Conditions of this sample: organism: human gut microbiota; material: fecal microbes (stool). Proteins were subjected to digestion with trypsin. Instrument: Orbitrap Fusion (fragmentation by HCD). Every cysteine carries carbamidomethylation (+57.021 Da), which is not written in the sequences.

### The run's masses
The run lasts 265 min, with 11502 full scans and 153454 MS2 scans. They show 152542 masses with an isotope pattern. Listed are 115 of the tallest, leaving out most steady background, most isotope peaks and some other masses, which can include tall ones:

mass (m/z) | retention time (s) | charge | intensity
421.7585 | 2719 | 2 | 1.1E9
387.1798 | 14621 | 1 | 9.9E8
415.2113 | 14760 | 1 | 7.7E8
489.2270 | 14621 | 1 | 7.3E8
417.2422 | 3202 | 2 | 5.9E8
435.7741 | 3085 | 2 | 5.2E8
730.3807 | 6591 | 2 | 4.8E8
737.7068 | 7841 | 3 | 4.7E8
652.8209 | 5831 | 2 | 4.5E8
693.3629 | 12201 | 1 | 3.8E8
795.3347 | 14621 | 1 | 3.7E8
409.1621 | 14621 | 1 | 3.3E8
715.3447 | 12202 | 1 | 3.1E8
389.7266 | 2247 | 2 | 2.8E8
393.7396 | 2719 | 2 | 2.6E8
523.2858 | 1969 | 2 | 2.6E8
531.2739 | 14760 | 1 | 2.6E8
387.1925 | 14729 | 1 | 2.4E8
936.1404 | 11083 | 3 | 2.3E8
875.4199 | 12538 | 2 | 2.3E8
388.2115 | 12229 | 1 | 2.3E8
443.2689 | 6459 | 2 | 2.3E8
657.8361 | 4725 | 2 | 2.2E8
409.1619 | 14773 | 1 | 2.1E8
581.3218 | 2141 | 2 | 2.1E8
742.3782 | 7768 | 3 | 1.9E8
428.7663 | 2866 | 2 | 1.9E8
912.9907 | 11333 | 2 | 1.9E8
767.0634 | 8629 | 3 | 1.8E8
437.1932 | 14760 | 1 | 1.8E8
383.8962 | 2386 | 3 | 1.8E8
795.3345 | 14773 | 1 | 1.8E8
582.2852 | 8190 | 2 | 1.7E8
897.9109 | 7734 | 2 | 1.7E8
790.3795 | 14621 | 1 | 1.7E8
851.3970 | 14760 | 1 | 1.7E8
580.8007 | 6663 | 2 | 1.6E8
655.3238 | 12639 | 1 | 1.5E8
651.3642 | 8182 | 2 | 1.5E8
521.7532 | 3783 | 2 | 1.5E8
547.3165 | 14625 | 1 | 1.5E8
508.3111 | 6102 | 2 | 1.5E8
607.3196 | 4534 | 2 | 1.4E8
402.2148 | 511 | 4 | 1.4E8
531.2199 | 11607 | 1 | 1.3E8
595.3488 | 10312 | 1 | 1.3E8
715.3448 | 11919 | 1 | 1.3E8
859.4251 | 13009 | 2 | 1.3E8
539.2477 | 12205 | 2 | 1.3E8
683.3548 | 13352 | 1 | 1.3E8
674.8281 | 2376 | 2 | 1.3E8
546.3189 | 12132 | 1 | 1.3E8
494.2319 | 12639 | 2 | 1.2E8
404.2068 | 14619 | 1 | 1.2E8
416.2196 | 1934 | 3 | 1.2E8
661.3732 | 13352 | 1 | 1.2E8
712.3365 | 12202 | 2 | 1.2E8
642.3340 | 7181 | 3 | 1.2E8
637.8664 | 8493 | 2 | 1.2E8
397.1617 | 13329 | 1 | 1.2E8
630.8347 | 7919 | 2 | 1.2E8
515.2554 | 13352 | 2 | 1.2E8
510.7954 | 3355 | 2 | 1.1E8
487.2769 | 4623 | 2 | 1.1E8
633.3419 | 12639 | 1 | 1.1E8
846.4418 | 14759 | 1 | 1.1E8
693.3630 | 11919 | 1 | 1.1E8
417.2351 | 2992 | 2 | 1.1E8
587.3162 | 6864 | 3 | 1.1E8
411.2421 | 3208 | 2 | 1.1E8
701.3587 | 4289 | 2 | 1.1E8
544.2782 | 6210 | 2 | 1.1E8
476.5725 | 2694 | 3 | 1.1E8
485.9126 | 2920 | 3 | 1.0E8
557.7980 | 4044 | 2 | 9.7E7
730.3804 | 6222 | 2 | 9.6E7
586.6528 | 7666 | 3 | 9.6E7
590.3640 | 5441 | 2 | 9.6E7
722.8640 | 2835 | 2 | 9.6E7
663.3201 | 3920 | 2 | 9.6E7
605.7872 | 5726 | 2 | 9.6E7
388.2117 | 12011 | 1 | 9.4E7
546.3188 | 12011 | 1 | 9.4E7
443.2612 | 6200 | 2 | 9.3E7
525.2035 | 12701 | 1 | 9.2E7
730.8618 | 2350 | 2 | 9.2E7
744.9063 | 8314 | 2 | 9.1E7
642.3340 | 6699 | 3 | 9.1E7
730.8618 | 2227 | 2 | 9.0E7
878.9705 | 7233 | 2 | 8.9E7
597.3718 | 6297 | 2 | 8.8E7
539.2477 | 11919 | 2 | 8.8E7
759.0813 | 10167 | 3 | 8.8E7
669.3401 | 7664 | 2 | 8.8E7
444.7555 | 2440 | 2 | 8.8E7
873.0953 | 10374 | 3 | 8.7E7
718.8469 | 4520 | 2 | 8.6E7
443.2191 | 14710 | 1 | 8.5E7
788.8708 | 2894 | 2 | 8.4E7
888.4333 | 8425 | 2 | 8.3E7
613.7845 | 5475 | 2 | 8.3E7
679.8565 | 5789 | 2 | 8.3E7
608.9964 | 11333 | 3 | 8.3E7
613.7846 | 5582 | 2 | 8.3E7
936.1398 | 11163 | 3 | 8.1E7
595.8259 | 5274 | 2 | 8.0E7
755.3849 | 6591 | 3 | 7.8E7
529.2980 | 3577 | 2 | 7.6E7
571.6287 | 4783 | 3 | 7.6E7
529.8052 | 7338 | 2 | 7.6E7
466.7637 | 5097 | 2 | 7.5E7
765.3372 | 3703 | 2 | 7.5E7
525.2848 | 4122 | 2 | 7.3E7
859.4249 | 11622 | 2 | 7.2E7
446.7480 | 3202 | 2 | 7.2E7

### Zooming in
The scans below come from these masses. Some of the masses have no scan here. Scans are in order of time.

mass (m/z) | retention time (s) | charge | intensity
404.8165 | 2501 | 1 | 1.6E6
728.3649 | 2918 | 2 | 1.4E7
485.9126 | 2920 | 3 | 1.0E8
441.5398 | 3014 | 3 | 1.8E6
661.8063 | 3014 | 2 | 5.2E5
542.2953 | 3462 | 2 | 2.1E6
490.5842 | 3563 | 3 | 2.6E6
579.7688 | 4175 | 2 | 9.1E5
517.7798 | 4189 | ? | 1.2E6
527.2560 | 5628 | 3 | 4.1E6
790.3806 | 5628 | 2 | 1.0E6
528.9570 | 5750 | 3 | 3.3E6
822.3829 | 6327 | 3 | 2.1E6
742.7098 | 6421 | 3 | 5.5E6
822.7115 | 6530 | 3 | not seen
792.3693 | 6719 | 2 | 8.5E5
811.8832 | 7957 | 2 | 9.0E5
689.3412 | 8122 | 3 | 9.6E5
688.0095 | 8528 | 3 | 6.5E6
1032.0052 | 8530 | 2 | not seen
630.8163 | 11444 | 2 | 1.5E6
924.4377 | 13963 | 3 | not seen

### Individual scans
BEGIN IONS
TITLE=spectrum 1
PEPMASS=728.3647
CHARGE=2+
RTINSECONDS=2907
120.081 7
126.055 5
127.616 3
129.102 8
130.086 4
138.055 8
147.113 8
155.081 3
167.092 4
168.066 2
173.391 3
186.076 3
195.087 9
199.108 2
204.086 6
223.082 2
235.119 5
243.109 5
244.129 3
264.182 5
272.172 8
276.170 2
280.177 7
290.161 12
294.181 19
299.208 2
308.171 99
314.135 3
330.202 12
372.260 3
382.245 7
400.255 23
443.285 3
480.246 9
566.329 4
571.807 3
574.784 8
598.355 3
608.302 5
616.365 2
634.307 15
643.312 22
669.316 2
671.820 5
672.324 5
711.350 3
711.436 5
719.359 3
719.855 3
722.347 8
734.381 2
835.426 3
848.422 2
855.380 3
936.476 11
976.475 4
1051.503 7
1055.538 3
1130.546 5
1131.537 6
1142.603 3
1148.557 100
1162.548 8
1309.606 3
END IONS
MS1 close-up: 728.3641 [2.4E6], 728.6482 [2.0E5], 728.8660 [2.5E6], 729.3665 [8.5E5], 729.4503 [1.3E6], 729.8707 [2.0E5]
Proposed sequence: LGHPDTLNQGEFK 0.99
Labelled peaks:
147.113 → y1
294.181 → y2
480.246 → y4
608.302 → y5
722.347 → y6
835.426 → y7
936.476 → y8
1051.503 → y9
1148.557 → y10
574.784 → y10^2
643.312 → y11^2
671.820 → y12^2
308.171 → b3
734.381 → b7
848.422 → b8
976.475 → b9
1162.548 → b11
1309.606 → b12
129.102 → y1-H2O
130.086 → y1-NH3
276.170 → y2-H2O
1130.546 → y10-H2O
1131.537 → y10-NH3
634.307 → y11-H2O^2
290.161 → b3-H2O
280.177 → a3
719.359 → precursor-H2O^2
719.855 → precursor-NH3^2
167.092 → int(GH-CO)
195.087 → int(GH)
235.119 → int(HP)
243.109 → int(NQ)
314.135 → int(PDT)
669.316 → int(PDTLNQ)
120.081 → immonium F
672.324 → y12^2 13C

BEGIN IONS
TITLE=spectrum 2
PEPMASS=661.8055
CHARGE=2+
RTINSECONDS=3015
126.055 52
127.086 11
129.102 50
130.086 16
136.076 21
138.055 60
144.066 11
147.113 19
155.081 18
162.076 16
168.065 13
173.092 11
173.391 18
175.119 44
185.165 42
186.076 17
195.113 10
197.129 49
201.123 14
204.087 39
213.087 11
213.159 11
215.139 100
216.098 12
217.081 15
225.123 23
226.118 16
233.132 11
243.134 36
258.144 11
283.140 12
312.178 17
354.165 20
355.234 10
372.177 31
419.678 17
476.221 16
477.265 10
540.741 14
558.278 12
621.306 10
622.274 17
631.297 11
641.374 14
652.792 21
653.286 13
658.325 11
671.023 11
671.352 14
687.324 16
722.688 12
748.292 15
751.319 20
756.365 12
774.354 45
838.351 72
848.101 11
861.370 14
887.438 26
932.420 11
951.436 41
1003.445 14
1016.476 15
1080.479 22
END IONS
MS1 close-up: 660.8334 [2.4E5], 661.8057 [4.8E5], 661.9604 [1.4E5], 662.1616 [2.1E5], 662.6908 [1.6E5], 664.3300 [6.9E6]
Proposed sequence: ELELSEM[+15.9949]YHR 0.99
Labelled peaks:
175.119 → y1
312.178 → y2
622.274 → y4
751.319 → y5
838.351 → y6
419.678 → y6^2
951.436 → y7
476.221 → y7^2
1080.479 → y8
540.741 → y8^2
243.134 → b2
372.177 → b3
558.278 → y4-CH4SO
687.324 → y5-CH4SO
774.354 → y6-CH4SO
887.438 → y7-CH4SO
1016.476 → y8-CH4SO
225.123 → b2-H2O
354.165 → b3-H2O
215.139 → a2
653.286 → precursor-NH3^2
136.076 → immonium Y

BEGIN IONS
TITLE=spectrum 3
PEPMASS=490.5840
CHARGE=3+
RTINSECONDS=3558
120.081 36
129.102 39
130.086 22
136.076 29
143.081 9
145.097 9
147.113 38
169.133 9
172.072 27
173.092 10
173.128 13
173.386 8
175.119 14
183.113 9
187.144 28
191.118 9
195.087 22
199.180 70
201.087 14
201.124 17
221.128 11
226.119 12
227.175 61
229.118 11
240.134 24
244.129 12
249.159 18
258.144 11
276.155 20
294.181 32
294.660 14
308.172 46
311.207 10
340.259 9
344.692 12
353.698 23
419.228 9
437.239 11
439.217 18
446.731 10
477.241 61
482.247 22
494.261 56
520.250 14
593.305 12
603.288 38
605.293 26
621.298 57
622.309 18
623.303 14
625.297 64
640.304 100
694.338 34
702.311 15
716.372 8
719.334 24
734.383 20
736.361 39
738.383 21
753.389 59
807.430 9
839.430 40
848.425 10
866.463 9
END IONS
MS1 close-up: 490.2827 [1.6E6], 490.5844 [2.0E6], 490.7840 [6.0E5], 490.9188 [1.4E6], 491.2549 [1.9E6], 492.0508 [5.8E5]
Compared with scan 1, the neutral mass is about 14.02 Da heavier. Shared peaks include scan 1's b3, b7, b8, y1 and y2. Shifted by that mass: that scan's y4 to 494.261, y6 to 736.361.
Proposed sequence: LGHPDTLNQGE[+14.0157]FK 0.90
Labelled peaks:
147.113 → y1
294.181 → y2
437.239 → y3
494.261 → y4
736.361 → y6
308.172 → b3
520.250 → b5
621.298 → b6
734.383 → b7
848.425 → b8
129.102 → y1-H2O
130.086 → y1-NH3
419.228 → y3-H2O
605.293 → y5-NH3
719.334 → y6-NH3
603.288 → b6-H2O
716.372 → b7-H2O
593.305 → a6
120.081 → immonium F

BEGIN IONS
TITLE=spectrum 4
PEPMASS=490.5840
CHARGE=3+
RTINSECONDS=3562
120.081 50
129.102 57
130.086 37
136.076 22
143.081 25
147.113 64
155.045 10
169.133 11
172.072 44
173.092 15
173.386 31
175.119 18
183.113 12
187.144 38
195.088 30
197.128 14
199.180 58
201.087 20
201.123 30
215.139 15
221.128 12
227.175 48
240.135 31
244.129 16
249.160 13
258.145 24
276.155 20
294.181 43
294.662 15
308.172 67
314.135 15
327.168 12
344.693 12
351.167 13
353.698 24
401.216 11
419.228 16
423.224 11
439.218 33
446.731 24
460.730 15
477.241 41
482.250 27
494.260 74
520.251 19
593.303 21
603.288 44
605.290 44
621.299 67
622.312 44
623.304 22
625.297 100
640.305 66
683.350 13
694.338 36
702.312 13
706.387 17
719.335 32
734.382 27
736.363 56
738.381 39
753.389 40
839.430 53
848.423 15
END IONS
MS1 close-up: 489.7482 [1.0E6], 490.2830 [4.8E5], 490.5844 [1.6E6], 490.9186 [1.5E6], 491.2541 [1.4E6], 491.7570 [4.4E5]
The same precursor as scan 3 and at about the same time. Shared peaks include that scan's b5, b6, b7, b8, y1, y2, y4 and y6.
Proposed sequence: LGHPDTLNQGE[+14.0157]FK 0.85
Labelled peaks:
147.113 → y1
294.181 → y2
494.260 → y4
736.363 → y6
308.172 → b3
520.251 → b5
621.299 → b6
734.382 → b7
848.423 → b8
129.102 → y1-H2O
130.086 → y1-NH3
419.228 → y3-H2O
605.290 → y5-NH3
719.335 → y6-NH3
603.288 → b6-H2O
593.303 → a6
706.387 → a7
314.135 → int(PDT)
120.081 → immonium F

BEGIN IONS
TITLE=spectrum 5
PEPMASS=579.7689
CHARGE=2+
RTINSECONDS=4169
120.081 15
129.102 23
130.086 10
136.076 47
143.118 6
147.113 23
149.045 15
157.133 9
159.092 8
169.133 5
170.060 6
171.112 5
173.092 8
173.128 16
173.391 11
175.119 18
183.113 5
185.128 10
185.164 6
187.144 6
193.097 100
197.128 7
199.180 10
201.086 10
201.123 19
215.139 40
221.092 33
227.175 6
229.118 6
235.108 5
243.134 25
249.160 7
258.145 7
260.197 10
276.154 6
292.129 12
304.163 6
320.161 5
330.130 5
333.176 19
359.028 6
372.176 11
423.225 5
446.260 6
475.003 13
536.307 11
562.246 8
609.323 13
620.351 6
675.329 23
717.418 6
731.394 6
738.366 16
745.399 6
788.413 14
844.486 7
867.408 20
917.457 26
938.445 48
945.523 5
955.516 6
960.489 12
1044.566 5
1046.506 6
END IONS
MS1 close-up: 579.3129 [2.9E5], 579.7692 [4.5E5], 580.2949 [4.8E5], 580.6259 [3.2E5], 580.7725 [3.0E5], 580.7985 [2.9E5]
Proposed sequence: GYAEEYLGEK 0.99
Labelled peaks:
147.113 → y1
276.154 → y2
333.176 → y3
446.260 → y4
609.323 → y5
738.366 → y6
867.408 → y7
938.445 → y8
221.092 → b2
292.129 → b3
129.102 → y1-H2O
130.086 → y1-NH3
258.145 → y2-H2O
193.097 → a2
143.118 → int(LG-CO)
171.112 → int(LG)
173.092 → int(AE-CO)
201.086 → int(AE)
235.108 → int(YA)
330.130 → int(AEE)
136.076 → immonium Y

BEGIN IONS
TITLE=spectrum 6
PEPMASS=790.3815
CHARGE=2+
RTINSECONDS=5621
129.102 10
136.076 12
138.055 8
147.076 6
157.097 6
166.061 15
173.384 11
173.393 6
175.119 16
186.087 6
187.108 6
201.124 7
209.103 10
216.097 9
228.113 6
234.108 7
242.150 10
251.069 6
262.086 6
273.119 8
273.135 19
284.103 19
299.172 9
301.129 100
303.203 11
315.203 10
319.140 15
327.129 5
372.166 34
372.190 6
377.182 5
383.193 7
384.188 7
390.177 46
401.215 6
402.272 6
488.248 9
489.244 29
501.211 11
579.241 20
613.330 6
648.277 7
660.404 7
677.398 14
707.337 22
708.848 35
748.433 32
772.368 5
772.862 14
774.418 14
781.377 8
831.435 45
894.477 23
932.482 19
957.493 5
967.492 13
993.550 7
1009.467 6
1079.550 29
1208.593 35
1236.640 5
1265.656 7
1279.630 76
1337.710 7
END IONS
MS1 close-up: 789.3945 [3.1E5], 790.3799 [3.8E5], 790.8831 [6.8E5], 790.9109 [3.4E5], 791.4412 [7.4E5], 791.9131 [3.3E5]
Proposed sequence: YHAEFTPVFSPER 0.99
Labelled peaks:
175.119 → y1
401.215 → y3
488.248 → y4
831.435 → y7
932.482 → y8
1079.550 → y9
1208.593 → y10
1279.630 → y11
708.848 → y12^2
301.129 → b2
372.166 → b3
501.211 → b4
648.277 → b5
384.188 → y3-NH3
273.135 → a2
781.377 → precursor-H2O^2
209.103 → int(HA)
136.076 → immonium Y

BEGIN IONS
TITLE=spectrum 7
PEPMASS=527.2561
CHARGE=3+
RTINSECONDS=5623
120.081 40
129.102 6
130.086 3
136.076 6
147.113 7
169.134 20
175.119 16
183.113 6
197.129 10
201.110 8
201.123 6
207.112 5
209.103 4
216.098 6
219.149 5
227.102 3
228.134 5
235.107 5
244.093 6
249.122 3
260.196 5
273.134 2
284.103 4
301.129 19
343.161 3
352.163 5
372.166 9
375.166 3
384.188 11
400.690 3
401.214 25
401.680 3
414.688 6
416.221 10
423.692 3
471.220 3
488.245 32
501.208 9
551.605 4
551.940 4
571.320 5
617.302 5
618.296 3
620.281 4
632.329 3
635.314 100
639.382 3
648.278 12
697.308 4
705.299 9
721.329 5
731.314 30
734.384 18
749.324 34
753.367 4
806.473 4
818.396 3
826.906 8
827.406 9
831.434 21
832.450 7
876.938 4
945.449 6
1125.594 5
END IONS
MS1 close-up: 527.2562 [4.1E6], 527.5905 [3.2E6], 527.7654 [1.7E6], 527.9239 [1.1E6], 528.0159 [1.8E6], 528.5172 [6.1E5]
Same neutral mass as scan 6, at another charge and at about the same time. The peaks in common include scan 6's b2, b3, b4, b5, y1, y3, y4 and y7.
Proposed sequence: YHAEFTPVFSPER 0.99
Labelled peaks:
175.119 → y1
401.214 → y3
201.110 → y3^2
488.245 → y4
635.314 → y5
734.384 → y6
831.434 → y7
416.221 → y7^2
301.129 → b2
372.166 → b3
501.208 → b4
648.278 → b5
749.324 → b6
375.166 → b6^2
423.692 → b7^2
945.449 → b8
384.188 → y3-NH3
471.220 → y4-NH3
617.302 → y5-H2O
731.314 → b6-H2O
414.688 → b7-H2O^2
273.134 → a2
620.281 → a5
721.329 → a6
169.134 → int(PV-CO)
197.129 → int(PV)
207.112 → int(FS-CO)
209.103 → int(HA)
227.102 → int(PE)
235.107 → int(FS)
249.122 → int(FT)
120.081 → immonium F
136.076 → immonium Y

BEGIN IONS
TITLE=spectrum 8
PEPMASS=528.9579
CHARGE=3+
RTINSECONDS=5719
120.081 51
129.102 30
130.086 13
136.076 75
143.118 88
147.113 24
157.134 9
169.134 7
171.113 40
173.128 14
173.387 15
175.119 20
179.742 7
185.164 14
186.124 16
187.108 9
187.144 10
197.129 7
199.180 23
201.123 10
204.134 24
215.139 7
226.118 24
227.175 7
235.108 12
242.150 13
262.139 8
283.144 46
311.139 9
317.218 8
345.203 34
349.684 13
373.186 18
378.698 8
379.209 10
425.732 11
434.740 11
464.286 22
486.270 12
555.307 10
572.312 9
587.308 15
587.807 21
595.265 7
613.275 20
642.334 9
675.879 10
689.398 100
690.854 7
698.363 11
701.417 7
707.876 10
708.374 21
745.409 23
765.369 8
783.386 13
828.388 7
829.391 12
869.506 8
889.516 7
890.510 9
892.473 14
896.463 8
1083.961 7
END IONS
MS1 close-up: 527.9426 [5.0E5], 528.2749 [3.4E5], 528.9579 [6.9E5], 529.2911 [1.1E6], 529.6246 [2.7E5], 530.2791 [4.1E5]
Proposed sequence: AVLQHM[+15.9949]SIPQFLGK 0.95
Labelled peaks:
147.113 → y1
204.134 → y2
317.218 → y3
464.286 → y4
689.398 → y6
345.203 → y6^2
889.516 → y8
587.308 → y10^2
707.876 → y12^2
171.113 → b2
783.386 → b7
896.463 → b8
129.102 → y1-H2O
130.086 → y1-NH3
186.124 → y2-H2O
187.108 → y2-NH3
555.307 → y10-CH4SO^2
642.334 → y11-H2O^2
675.879 → y12-CH4SO^2
765.369 → b7-H2O
143.118 → a2
173.128 → int(SI-CO)
201.123 → int(SI)
226.118 → int(PQ)
242.150 → int(LQ)
373.186 → int(PQF)
379.209 → int(LQH)
486.270 → int(IPQF)
120.081 → immonium F
587.807 → y10^2 13C

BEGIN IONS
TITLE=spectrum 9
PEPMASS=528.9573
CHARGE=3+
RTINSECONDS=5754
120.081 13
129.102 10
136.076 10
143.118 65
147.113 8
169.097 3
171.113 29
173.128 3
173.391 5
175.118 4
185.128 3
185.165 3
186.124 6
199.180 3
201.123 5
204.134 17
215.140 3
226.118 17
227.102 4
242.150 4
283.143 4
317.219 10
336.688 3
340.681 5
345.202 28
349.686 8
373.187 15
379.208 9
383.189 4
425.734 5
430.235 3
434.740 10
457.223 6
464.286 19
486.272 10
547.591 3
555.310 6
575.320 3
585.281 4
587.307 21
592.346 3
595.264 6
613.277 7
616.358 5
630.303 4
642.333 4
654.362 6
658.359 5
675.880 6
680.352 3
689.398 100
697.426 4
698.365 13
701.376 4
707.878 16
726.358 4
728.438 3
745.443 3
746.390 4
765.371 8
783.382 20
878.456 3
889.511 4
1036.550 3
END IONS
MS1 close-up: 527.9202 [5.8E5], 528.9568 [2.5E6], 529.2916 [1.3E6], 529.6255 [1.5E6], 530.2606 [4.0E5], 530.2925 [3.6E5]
Same precursor as scan 8. The peaks in common include that scan's y2, y3, y4, y6, y6^2, y8, y10^2 and y12^2.
Proposed sequence: AVLQHM[+15.9949]SIPQFLGK 0.99
Labelled peaks:
147.113 → y1
204.134 → y2
317.219 → y3
464.286 → y4
592.346 → y5
689.398 → y6
345.202 → y6^2
889.511 → y8
1036.550 → y9
587.307 → y10^2
707.878 → y12^2
171.113 → b2
783.382 → b7
129.102 → y1-H2O
186.124 → y2-H2O
575.320 → y5-NH3
336.688 → y6-NH3^2
555.310 → y10-CH4SO^2
642.333 → y11-H2O^2
675.880 → y12-CH4SO^2
765.371 → b7-H2O
383.189 → b7-H2O^2
878.456 → b8-H2O
143.118 → a2
173.128 → int(SI-CO)
201.123 → int(SI)
226.118 → int(PQ)
242.150 → int(LQ)
373.187 → int(PQF)
379.208 → int(LQH)
486.272 → int(IPQF)
120.081 → immonium F

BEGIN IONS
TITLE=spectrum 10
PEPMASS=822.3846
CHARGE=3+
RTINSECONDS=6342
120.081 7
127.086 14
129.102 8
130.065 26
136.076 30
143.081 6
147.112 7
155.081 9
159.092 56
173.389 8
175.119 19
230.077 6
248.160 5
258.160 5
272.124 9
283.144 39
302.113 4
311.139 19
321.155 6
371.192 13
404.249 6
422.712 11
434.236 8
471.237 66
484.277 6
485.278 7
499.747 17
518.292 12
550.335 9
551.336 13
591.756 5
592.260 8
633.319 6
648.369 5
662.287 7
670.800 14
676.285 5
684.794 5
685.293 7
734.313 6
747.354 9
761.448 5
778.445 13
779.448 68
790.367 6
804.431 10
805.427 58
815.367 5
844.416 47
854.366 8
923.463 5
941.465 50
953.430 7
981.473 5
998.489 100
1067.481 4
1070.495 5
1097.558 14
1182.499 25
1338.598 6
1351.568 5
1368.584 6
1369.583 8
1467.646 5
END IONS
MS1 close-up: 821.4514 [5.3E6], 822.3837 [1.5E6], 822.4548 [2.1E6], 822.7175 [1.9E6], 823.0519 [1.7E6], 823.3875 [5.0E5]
Proposed sequence: YFENGKDVNDWVGPPNDNGVTK 0.99
Labelled peaks:
147.112 → y1
248.160 → y2
404.249 → y4
518.292 → y5
633.319 → y6
747.354 → y7
844.416 → y8
422.712 → y8^2
941.465 → y9
471.237 → y9^2
998.489 → y10
499.747 → y10^2
1097.558 → y11
311.139 → b2
854.366 → b7
953.430 → b8
1067.481 → b9
1182.499 → b10
591.756 → b10^2
1368.584 → b11
684.794 → b11^2
1467.646 → b12
129.102 → y1-H2O
923.463 → y9-H2O
1351.568 → b11-NH3
676.285 → b11-NH3^2
283.144 → a2
127.086 → int(GP-CO)
155.081 → int(GP)
230.077 → int(ND)
302.113 → int(DW)
120.081 → immonium F
136.076 → immonium Y
159.092 → immonium W
685.293 → b11^2 13C
1369.583 → b11 13C

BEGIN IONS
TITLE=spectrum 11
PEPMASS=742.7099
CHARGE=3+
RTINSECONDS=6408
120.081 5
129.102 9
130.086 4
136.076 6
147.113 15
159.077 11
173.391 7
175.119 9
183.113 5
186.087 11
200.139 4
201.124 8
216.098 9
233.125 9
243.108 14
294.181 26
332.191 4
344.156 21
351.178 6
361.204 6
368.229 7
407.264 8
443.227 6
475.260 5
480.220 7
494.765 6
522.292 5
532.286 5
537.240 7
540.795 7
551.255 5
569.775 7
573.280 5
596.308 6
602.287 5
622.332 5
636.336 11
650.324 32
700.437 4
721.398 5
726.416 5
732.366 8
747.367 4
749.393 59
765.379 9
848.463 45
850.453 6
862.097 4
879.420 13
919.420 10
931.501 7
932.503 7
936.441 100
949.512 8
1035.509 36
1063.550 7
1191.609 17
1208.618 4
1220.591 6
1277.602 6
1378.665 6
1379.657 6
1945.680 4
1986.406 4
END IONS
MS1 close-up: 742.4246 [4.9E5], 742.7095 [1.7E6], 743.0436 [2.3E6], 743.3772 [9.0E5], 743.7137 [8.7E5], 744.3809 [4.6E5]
Proposed sequence: VNHEGLVVTGGQVGNENDIFK 0.99
Labelled peaks:
147.113 → y1
294.181 → y2
407.264 → y3
522.292 → y4
636.336 → y5
765.379 → y6
879.420 → y7
936.441 → y8
1035.509 → y9
1220.591 → y11
1277.602 → y12
1378.665 → y13
351.178 → b3
480.220 → b4
537.240 → b5
650.324 → b6
749.393 → b7
848.463 → b8
949.512 → b9
475.260 → b9^2
1063.550 → b11
532.286 → b11^2
1191.609 → b12
596.308 → b12^2
129.102 → y1-H2O
130.086 → y1-NH3
747.367 → y6-H2O
919.420 → y8-NH3
573.280 → y10-H2O^2
602.287 → y11-NH3^2
732.366 → b7-NH3
931.501 → b9-H2O
494.765 → b10-H2O^2
622.332 → a6
721.398 → a7
159.077 → int(TG)
183.113 → int(VT-H2O)
186.087 → int(GQ)
201.124 → int(VT)
216.098 → int(TGG)
243.108 → int(GGQ)
344.156 → int(TGGQ)
120.081 → immonium F
932.503 → b9-H2O 13C
1379.657 → y13 13C

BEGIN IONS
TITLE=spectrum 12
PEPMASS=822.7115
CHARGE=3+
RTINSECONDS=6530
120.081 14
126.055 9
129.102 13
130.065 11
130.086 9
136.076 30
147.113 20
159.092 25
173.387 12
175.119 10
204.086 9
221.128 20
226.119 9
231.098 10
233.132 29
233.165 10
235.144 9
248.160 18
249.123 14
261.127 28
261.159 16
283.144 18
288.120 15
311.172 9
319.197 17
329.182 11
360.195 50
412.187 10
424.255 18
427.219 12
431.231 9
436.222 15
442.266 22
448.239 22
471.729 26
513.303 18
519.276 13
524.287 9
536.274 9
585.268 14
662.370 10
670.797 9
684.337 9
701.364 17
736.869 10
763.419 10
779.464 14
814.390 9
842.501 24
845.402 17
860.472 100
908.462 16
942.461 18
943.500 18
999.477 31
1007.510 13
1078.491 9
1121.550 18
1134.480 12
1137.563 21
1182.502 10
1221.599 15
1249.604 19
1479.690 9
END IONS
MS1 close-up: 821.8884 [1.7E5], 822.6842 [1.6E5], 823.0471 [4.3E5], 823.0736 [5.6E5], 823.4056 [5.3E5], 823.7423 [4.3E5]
Against scan 10, the neutral mass is about 0.98 Da heavier. Shared peaks include that scan's b10, y1 and y2. Shifted by that mass, divided by the ion's charge: that scan's y5 to 519.276, y8 to 845.402, y9 to 942.461, y9^2 to 471.729, y10 to 999.477.
Proposed sequence: YFENGKDVNDWVGPPNDN[+0.9840]GVTK 0.85
Labelled peaks:
147.113 → y1
248.160 → y2
519.276 → y5
845.402 → y8
942.461 → y9
471.729 → y9^2
999.477 → y10
1078.491 → y20^2
1182.502 → b10
129.102 → y1-H2O
130.086 → y1-NH3
283.144 → a2
412.187 → a3
120.081 → immonium F
136.076 → immonium Y
159.092 → immonium W

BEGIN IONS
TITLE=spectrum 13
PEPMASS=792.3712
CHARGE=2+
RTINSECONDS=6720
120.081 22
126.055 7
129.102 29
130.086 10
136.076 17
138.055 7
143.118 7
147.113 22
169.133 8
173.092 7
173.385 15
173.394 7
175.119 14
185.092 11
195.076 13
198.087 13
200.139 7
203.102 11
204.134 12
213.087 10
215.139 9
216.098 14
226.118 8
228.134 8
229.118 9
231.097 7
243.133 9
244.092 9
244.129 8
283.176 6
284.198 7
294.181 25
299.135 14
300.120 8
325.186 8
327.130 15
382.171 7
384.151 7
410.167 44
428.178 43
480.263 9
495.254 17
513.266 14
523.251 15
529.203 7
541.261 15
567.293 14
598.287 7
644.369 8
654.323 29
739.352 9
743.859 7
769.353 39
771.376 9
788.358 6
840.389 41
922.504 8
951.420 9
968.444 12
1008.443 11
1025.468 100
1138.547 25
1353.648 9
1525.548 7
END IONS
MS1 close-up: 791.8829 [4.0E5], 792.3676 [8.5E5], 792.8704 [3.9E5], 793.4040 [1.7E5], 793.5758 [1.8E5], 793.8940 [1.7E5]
Proposed sequence: ETGGTIGQADSSWFK 0.99
Labelled peaks:
147.113 → y1
294.181 → y2
480.263 → y3
567.293 → y4
654.323 → y5
769.353 → y6
840.389 → y7
968.444 → y8
1025.468 → y9
1138.547 → y10
1353.648 → y13
231.097 → b2
129.102 → y1-H2O
130.086 → y1-NH3
951.420 → y8-NH3
1008.443 → y9-NH3
213.087 → b2-H2O
327.130 → b4-H2O
428.178 → b5-H2O
541.261 → b6-H2O
598.287 → b7-H2O
203.102 → a2
198.087 → int(TGG-H2O)
215.139 → int(TI)
216.098 → int(TGG)
120.081 → immonium F

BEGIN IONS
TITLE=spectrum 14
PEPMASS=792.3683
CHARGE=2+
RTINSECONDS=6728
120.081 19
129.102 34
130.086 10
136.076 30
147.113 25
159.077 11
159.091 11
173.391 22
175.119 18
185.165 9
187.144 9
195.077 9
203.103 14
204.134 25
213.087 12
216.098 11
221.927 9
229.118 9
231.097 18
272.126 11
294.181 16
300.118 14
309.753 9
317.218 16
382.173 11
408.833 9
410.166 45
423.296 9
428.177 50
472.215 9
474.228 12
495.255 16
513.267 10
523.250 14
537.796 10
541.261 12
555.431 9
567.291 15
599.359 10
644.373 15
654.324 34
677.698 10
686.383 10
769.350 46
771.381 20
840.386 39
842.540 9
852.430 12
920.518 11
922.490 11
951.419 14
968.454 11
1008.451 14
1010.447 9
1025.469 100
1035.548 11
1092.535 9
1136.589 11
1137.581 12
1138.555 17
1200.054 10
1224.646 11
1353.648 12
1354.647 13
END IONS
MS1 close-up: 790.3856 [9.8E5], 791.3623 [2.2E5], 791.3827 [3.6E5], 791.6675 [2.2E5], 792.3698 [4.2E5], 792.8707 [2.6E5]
The same precursor as scan 13 and at about the same time. Shared peaks include scan 13's y4, y5, y6, y7, y8, y9, y10 and y13.
Proposed sequence: ETGGTIGQADSSWFK 0.99
Labelled peaks:
147.113 → y1
294.181 → y2
567.291 → y4
654.324 → y5
769.350 → y6
840.386 → y7
968.454 → y8
1025.469 → y9
1138.555 → y10
1353.648 → y13
231.097 → b2
129.102 → y1-H2O
130.086 → y1-NH3
951.419 → y8-NH3
1008.451 → y9-NH3
213.087 → b2-H2O
428.177 → b5-H2O
541.261 → b6-H2O
203.103 → a2
159.077 → int(TG)
216.098 → int(TGG)
120.081 → immonium F
159.091 → immonium W
1354.647 → y13 13C

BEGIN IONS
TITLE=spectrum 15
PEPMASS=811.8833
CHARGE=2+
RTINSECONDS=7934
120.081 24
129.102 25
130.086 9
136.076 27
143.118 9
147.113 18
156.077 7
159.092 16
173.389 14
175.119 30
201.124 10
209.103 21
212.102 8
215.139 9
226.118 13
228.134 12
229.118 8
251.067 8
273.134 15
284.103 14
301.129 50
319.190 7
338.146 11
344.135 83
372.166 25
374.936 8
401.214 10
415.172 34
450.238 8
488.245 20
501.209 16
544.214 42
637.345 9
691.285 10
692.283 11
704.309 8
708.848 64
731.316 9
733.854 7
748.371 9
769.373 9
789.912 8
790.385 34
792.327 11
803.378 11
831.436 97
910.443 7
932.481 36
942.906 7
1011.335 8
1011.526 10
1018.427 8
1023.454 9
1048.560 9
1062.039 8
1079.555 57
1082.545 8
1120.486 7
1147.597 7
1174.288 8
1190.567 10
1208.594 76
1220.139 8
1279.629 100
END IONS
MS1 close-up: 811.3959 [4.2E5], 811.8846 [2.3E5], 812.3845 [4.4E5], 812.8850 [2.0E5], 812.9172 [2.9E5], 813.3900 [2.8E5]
Against scan 6, the neutral mass is about 43.00 Da heavier. The peaks in common include that scan's y3, y4, y7, y8, y9, y10, y11 and y12^2. Shifted by that mass: that scan's b2 to 344.135, b3 to 415.172, b4 to 544.214, b5 to 691.285.
Proposed sequence: [+43.0058]-YHAEFTPVFSPER 0.90
Labelled peaks:
175.119 → y1
401.214 → y3
488.245 → y4
831.436 → y7
932.481 → y8
1079.555 → y9
1208.594 → y10
1279.629 → y11
708.848 → y12^2
344.135 → b2
415.172 → b3
544.214 → b4
691.285 → b5
792.327 → b6
209.103 → int(HA)
338.146 → int(HAE)
120.081 → immonium F
136.076 → immonium Y

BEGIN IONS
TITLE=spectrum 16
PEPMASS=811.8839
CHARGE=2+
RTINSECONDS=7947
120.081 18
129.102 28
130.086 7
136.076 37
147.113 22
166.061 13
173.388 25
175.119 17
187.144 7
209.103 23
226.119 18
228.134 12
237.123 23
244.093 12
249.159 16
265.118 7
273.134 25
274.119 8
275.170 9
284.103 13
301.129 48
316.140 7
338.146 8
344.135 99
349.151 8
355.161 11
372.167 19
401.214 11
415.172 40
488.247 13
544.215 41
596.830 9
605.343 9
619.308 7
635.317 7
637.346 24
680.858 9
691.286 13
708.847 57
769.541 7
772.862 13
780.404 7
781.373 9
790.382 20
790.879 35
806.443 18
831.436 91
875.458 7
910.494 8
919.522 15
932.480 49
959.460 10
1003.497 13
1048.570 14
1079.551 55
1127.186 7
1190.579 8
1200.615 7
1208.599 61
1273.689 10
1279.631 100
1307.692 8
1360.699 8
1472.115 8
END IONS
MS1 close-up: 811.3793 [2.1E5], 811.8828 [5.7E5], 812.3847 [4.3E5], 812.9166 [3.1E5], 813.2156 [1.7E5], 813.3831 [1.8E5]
The same precursor as scan 15 and at about the same time. The peaks in common include scan 15's y3, y4, y7, y8, y9, y10, y11 and y12^2.
Proposed sequence: [+43.0058]-YHAEFTPVFSPER 0.90
Labelled peaks:
175.119 → y1
401.214 → y3
488.247 → y4
635.317 → y5
831.436 → y7
932.480 → y8
1079.551 → y9
1208.599 → y10
1279.631 → y11
708.847 → y12^2
344.135 → b2
415.172 → b3
544.215 → b4
691.286 → b5
1190.579 → y10-H2O
316.140 → a2
209.103 → int(HA)
338.146 → int(HAE)
120.081 → immonium F
136.076 → immonium Y

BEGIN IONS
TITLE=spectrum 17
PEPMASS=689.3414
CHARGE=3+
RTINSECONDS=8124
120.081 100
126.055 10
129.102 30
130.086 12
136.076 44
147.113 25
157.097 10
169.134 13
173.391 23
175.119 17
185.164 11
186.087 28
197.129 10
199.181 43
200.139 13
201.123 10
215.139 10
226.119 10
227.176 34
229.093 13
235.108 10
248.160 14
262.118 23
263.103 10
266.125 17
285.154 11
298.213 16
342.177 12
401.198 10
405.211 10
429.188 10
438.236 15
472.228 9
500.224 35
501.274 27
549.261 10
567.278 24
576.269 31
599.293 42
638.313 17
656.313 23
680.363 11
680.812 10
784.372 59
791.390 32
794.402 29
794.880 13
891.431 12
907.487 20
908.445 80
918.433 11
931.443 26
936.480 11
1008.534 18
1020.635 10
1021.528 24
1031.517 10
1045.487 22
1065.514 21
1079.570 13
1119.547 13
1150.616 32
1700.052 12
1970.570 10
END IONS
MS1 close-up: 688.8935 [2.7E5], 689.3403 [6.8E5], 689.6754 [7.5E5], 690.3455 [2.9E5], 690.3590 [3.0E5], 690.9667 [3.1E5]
Proposed sequence: AGHYAVGQFNINNLEW[+3.9949]TK 0.90
Labelled peaks:
147.113 → y1
248.160 → y2
438.236 → y3
567.278 → y4
680.363 → y5
794.402 → y6
908.445 → y7
1021.528 → y8
266.125 → b3
429.188 → b4
500.224 → b5
599.293 → b6
656.313 → b7
784.372 → b8
931.443 → b9
1045.487 → b10
129.102 → y1-H2O
130.086 → y1-NH3
549.261 → y4-H2O
891.431 → y7-NH3
472.228 → a5
157.097 → int(VG)
186.087 → int(GQ)
229.093 → int(NN)
235.108 → int(YA)
262.118 → int(FN)
285.154 → int(VGQ)
342.177 → int(NIN)
120.081 → immonium F
136.076 → immonium Y

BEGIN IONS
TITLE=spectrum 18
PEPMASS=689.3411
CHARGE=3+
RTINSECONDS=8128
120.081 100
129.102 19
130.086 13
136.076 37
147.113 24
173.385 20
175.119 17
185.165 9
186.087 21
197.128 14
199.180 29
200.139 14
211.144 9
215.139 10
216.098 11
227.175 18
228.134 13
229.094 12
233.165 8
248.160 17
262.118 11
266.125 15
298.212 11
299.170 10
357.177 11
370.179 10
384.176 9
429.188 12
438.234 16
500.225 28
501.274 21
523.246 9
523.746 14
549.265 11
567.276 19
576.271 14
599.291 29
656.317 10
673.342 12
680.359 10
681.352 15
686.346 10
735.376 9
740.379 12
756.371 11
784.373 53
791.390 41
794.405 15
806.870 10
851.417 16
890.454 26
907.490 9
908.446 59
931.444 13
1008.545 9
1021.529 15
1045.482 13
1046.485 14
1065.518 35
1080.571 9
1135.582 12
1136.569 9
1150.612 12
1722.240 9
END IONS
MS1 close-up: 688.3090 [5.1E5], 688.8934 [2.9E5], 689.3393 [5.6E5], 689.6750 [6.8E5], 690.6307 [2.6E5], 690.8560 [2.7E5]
The same precursor as scan 17 and at about the same time. Shared peaks include that scan's y1, y2, y3, y4, y5, y6, y7 and y8.
Proposed sequence: AGHYAVGQFNINNLEW[+3.9949]TK 0.90
Labelled peaks:
147.113 → y1
248.160 → y2
438.234 → y3
567.276 → y4
680.359 → y5
794.405 → y6
908.446 → y7
1021.529 → y8
1135.582 → y9
266.125 → b3
429.188 → b4
500.225 → b5
599.291 → b6
656.317 → b7
784.373 → b8
931.444 → b9
1045.482 → b10
523.246 → b10^2
129.102 → y1-H2O
130.086 → y1-NH3
549.265 → y4-H2O
384.176 → b8-NH3^2
186.087 → int(GQ)
200.139 → int(NI-CO)
228.134 → int(NI)
229.094 → int(NN)
262.118 → int(FN)
357.177 → int(NLE)
120.081 → immonium F
136.076 → immonium Y
1046.485 → b10 13C

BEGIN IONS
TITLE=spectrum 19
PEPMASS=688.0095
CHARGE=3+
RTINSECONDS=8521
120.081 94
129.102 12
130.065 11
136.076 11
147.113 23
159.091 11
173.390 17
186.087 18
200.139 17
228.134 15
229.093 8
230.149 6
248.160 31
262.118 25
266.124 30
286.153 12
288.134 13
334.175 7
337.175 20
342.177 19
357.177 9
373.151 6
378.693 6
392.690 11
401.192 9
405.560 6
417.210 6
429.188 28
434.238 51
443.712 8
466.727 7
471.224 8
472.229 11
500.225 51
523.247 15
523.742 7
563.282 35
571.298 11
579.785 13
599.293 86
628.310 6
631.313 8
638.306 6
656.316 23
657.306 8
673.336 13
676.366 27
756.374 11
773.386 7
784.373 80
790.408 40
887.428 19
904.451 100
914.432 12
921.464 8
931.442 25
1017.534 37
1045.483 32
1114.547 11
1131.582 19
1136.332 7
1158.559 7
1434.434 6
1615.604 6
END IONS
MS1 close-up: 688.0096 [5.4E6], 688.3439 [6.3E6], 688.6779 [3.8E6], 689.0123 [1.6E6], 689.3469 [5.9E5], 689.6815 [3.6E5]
Against scan 18, the neutral mass is about 3.99 Da lighter. Recurring here: scan 18's b6, b7, b8, b9, b10, b10^2, y1 and y2. Moved by the same mass: that scan's y3 to 434.238, y4 to 563.282, y5 to 676.366, y6 to 790.408, y7 to 904.451.
Proposed sequence: AGHYAVGQFNINNLEWTK 0.99
Labelled peaks:
147.113 → y1
248.160 → y2
434.238 → y3
563.282 → y4
676.366 → y5
790.408 → y6
904.451 → y7
1017.534 → y8
1131.582 → y9
266.124 → b3
429.188 → b4
500.225 → b5
599.293 → b6
656.316 → b7
784.373 → b8
392.690 → b8^2
931.442 → b9
1045.483 → b10
523.247 → b10^2
1158.559 → b11
579.785 → b11^2
129.102 → y1-H2O
230.149 → y2-H2O
417.210 → y3-NH3
773.386 → y6-NH3
887.428 → y7-NH3
1114.547 → y9-NH3
631.313 → y10-NH3^2
638.306 → b7-H2O
401.192 → a4
472.229 → a5
571.298 → a6
756.374 → a8
186.087 → int(GQ)
200.139 → int(NI-CO)
228.134 → int(NI)
229.093 → int(NN)
262.118 → int(FN)
288.134 → int(WT)
334.175 → int(YAV)
342.177 → int(NIN)
357.177 → int(NLE)
120.081 → immonium F
136.076 → immonium Y
159.091 → immonium W

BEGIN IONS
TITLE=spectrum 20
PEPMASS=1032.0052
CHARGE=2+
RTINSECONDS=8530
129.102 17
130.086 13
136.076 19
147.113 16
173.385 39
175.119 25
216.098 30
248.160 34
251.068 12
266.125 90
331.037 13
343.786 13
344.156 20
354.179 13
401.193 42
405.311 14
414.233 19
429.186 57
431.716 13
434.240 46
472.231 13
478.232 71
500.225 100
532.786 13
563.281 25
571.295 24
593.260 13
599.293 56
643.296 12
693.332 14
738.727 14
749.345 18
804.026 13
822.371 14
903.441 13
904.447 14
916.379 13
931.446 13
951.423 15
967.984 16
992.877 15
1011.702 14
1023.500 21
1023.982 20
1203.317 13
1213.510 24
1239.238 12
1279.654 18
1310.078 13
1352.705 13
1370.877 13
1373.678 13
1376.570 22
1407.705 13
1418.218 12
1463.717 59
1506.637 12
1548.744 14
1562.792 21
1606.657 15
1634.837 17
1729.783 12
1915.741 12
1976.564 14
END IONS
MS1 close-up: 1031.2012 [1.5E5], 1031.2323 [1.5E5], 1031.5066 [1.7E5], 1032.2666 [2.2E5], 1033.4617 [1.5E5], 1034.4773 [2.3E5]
Proposed sequence: AGHYAVGQFNINNLEWTK at M+1 0.85
Labelled peaks:
147.113 → y1
248.160 → y2
434.240 → y3
563.281 → y4
904.447 → y7
1463.717 → y12
1562.792 → y13
266.125 → b3
429.186 → b4
500.225 → b5
599.293 → b6
931.446 → b9
129.102 → y1-H2O
130.086 → y1-NH3
401.193 → a4
472.231 → a5
571.295 → a6
903.441 → a9
136.076 → immonium Y

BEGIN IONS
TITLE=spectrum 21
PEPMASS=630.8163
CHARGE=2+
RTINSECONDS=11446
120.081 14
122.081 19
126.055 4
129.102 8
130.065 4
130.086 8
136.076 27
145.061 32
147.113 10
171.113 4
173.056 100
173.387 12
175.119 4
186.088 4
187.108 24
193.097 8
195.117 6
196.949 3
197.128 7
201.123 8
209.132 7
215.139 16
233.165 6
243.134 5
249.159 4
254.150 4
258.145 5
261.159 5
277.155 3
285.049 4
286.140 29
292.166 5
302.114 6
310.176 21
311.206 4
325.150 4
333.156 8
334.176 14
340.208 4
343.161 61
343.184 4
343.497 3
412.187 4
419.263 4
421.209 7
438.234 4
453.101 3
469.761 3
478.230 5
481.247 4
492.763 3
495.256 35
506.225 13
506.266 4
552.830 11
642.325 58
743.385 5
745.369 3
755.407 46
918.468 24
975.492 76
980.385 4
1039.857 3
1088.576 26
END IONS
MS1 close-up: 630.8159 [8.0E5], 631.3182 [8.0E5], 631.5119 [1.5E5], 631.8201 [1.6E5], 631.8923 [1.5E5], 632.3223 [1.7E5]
Proposed sequence: [+43.0058]-EIGYLFGQYK 0.90
Labelled peaks:
147.113 → y1
310.176 → y2
438.234 → y3
495.256 → y4
642.325 → y5
755.407 → y6
918.468 → y7
975.492 → y8
1088.576 → y9
173.056 → b1
286.140 → b2
343.161 → b3
506.225 → b4
129.102 → y1-H2O
130.086 → y1-NH3
292.166 → y2-H2O
421.209 → y3-NH3
478.230 → y4-NH3
325.150 → b3-H2O
145.061 → a1
258.145 → a2
171.113 → int(IG)
186.088 → int(GQ)
233.165 → int(LF-CO)
249.159 → int(YL-CO)
261.159 → int(LF)
277.155 → int(YL)
333.156 → int(FGQ)
334.176 → int(IGY)
481.247 → int(GYLF)
120.081 → immonium F
136.076 → immonium Y

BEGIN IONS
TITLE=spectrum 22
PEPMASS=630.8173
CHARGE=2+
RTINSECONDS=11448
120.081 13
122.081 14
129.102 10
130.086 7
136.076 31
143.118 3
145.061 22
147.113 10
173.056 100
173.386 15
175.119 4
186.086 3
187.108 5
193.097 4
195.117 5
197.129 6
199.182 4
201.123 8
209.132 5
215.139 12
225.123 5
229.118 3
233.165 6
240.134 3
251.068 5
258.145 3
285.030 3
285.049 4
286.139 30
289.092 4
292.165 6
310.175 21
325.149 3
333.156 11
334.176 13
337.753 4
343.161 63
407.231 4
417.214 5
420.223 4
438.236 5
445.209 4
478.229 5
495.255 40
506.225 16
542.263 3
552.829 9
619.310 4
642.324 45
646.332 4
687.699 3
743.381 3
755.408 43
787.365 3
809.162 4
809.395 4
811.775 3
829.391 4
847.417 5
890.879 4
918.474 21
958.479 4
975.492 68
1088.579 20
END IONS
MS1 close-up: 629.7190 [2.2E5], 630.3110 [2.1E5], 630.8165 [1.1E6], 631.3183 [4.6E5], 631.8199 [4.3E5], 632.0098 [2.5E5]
Same precursor as scan 21 and at about the same time. The peaks in common include that scan's y2, y3, y4, y5, y6, y7, y8 and y9.
Proposed sequence: [+43.0058]-EIGYLFGQYK 0.90
Labelled peaks:
147.113 → y1
310.175 → y2
438.236 → y3
495.255 → y4
642.324 → y5
755.408 → y6
918.474 → y7
975.492 → y8
1088.579 → y9
173.056 → b1
286.139 → b2
343.161 → b3
506.225 → b4
619.310 → b5
129.102 → y1-H2O
130.086 → y1-NH3
292.165 → y2-H2O
420.223 → y3-H2O
478.229 → y4-NH3
325.149 → b3-H2O
145.061 → a1
258.145 → a2
186.086 → int(GQ)
333.156 → int(FGQ)
334.176 → int(IGY)
120.081 → immonium F
136.076 → immonium Y

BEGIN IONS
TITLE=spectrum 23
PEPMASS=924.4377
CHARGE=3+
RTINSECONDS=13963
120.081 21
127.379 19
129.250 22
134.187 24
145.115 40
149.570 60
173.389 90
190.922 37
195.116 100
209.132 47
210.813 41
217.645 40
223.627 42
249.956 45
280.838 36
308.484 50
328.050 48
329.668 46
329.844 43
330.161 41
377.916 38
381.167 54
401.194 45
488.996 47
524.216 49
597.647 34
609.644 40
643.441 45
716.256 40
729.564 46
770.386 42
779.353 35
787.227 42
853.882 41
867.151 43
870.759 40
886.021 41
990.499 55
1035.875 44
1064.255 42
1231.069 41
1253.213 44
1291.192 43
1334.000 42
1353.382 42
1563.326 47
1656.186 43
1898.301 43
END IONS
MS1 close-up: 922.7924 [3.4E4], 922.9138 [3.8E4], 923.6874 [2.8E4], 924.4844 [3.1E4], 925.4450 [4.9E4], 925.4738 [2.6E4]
Proposed sequence: unknown

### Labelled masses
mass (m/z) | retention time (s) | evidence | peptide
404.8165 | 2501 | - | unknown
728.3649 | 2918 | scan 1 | LGHPDTLNQGEFK
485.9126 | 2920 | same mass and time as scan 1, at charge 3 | LGHPDTLNQGEFK
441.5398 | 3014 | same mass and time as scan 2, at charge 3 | ELELSEM[+15.9949]YHR
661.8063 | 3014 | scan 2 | ELELSEM[+15.9949]YHR
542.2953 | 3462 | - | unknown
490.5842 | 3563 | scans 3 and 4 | LGHPDTLNQGE[+14.0157]FK
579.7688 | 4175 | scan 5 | GYAEEYLGEK
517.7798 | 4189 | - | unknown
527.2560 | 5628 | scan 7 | YHAEFTPVFSPER
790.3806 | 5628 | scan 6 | YHAEFTPVFSPER
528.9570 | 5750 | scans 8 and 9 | AVLQHM[+15.9949]SIPQFLGK
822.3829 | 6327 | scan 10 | YFENGKDVNDWVGPPNDNGVTK
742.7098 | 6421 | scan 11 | VNHEGLVVTGGQVGNENDIFK
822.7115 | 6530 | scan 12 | YFENGKDVNDWVGPPNDN[+0.9840]GVTK
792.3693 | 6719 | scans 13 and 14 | ETGGTIGQADSSWFK
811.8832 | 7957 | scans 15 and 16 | [+43.0058]-YHAEFTPVFSPER
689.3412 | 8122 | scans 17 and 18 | AGHYAVGQFNINNLEW[+3.9949]TK
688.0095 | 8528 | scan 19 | AGHYAVGQFNINNLEWTK
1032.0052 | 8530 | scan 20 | AGHYAVGQFNINNLEWTK at M+1
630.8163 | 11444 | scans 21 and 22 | [+43.0058]-EIGYLFGQYK
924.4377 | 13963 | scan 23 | unknown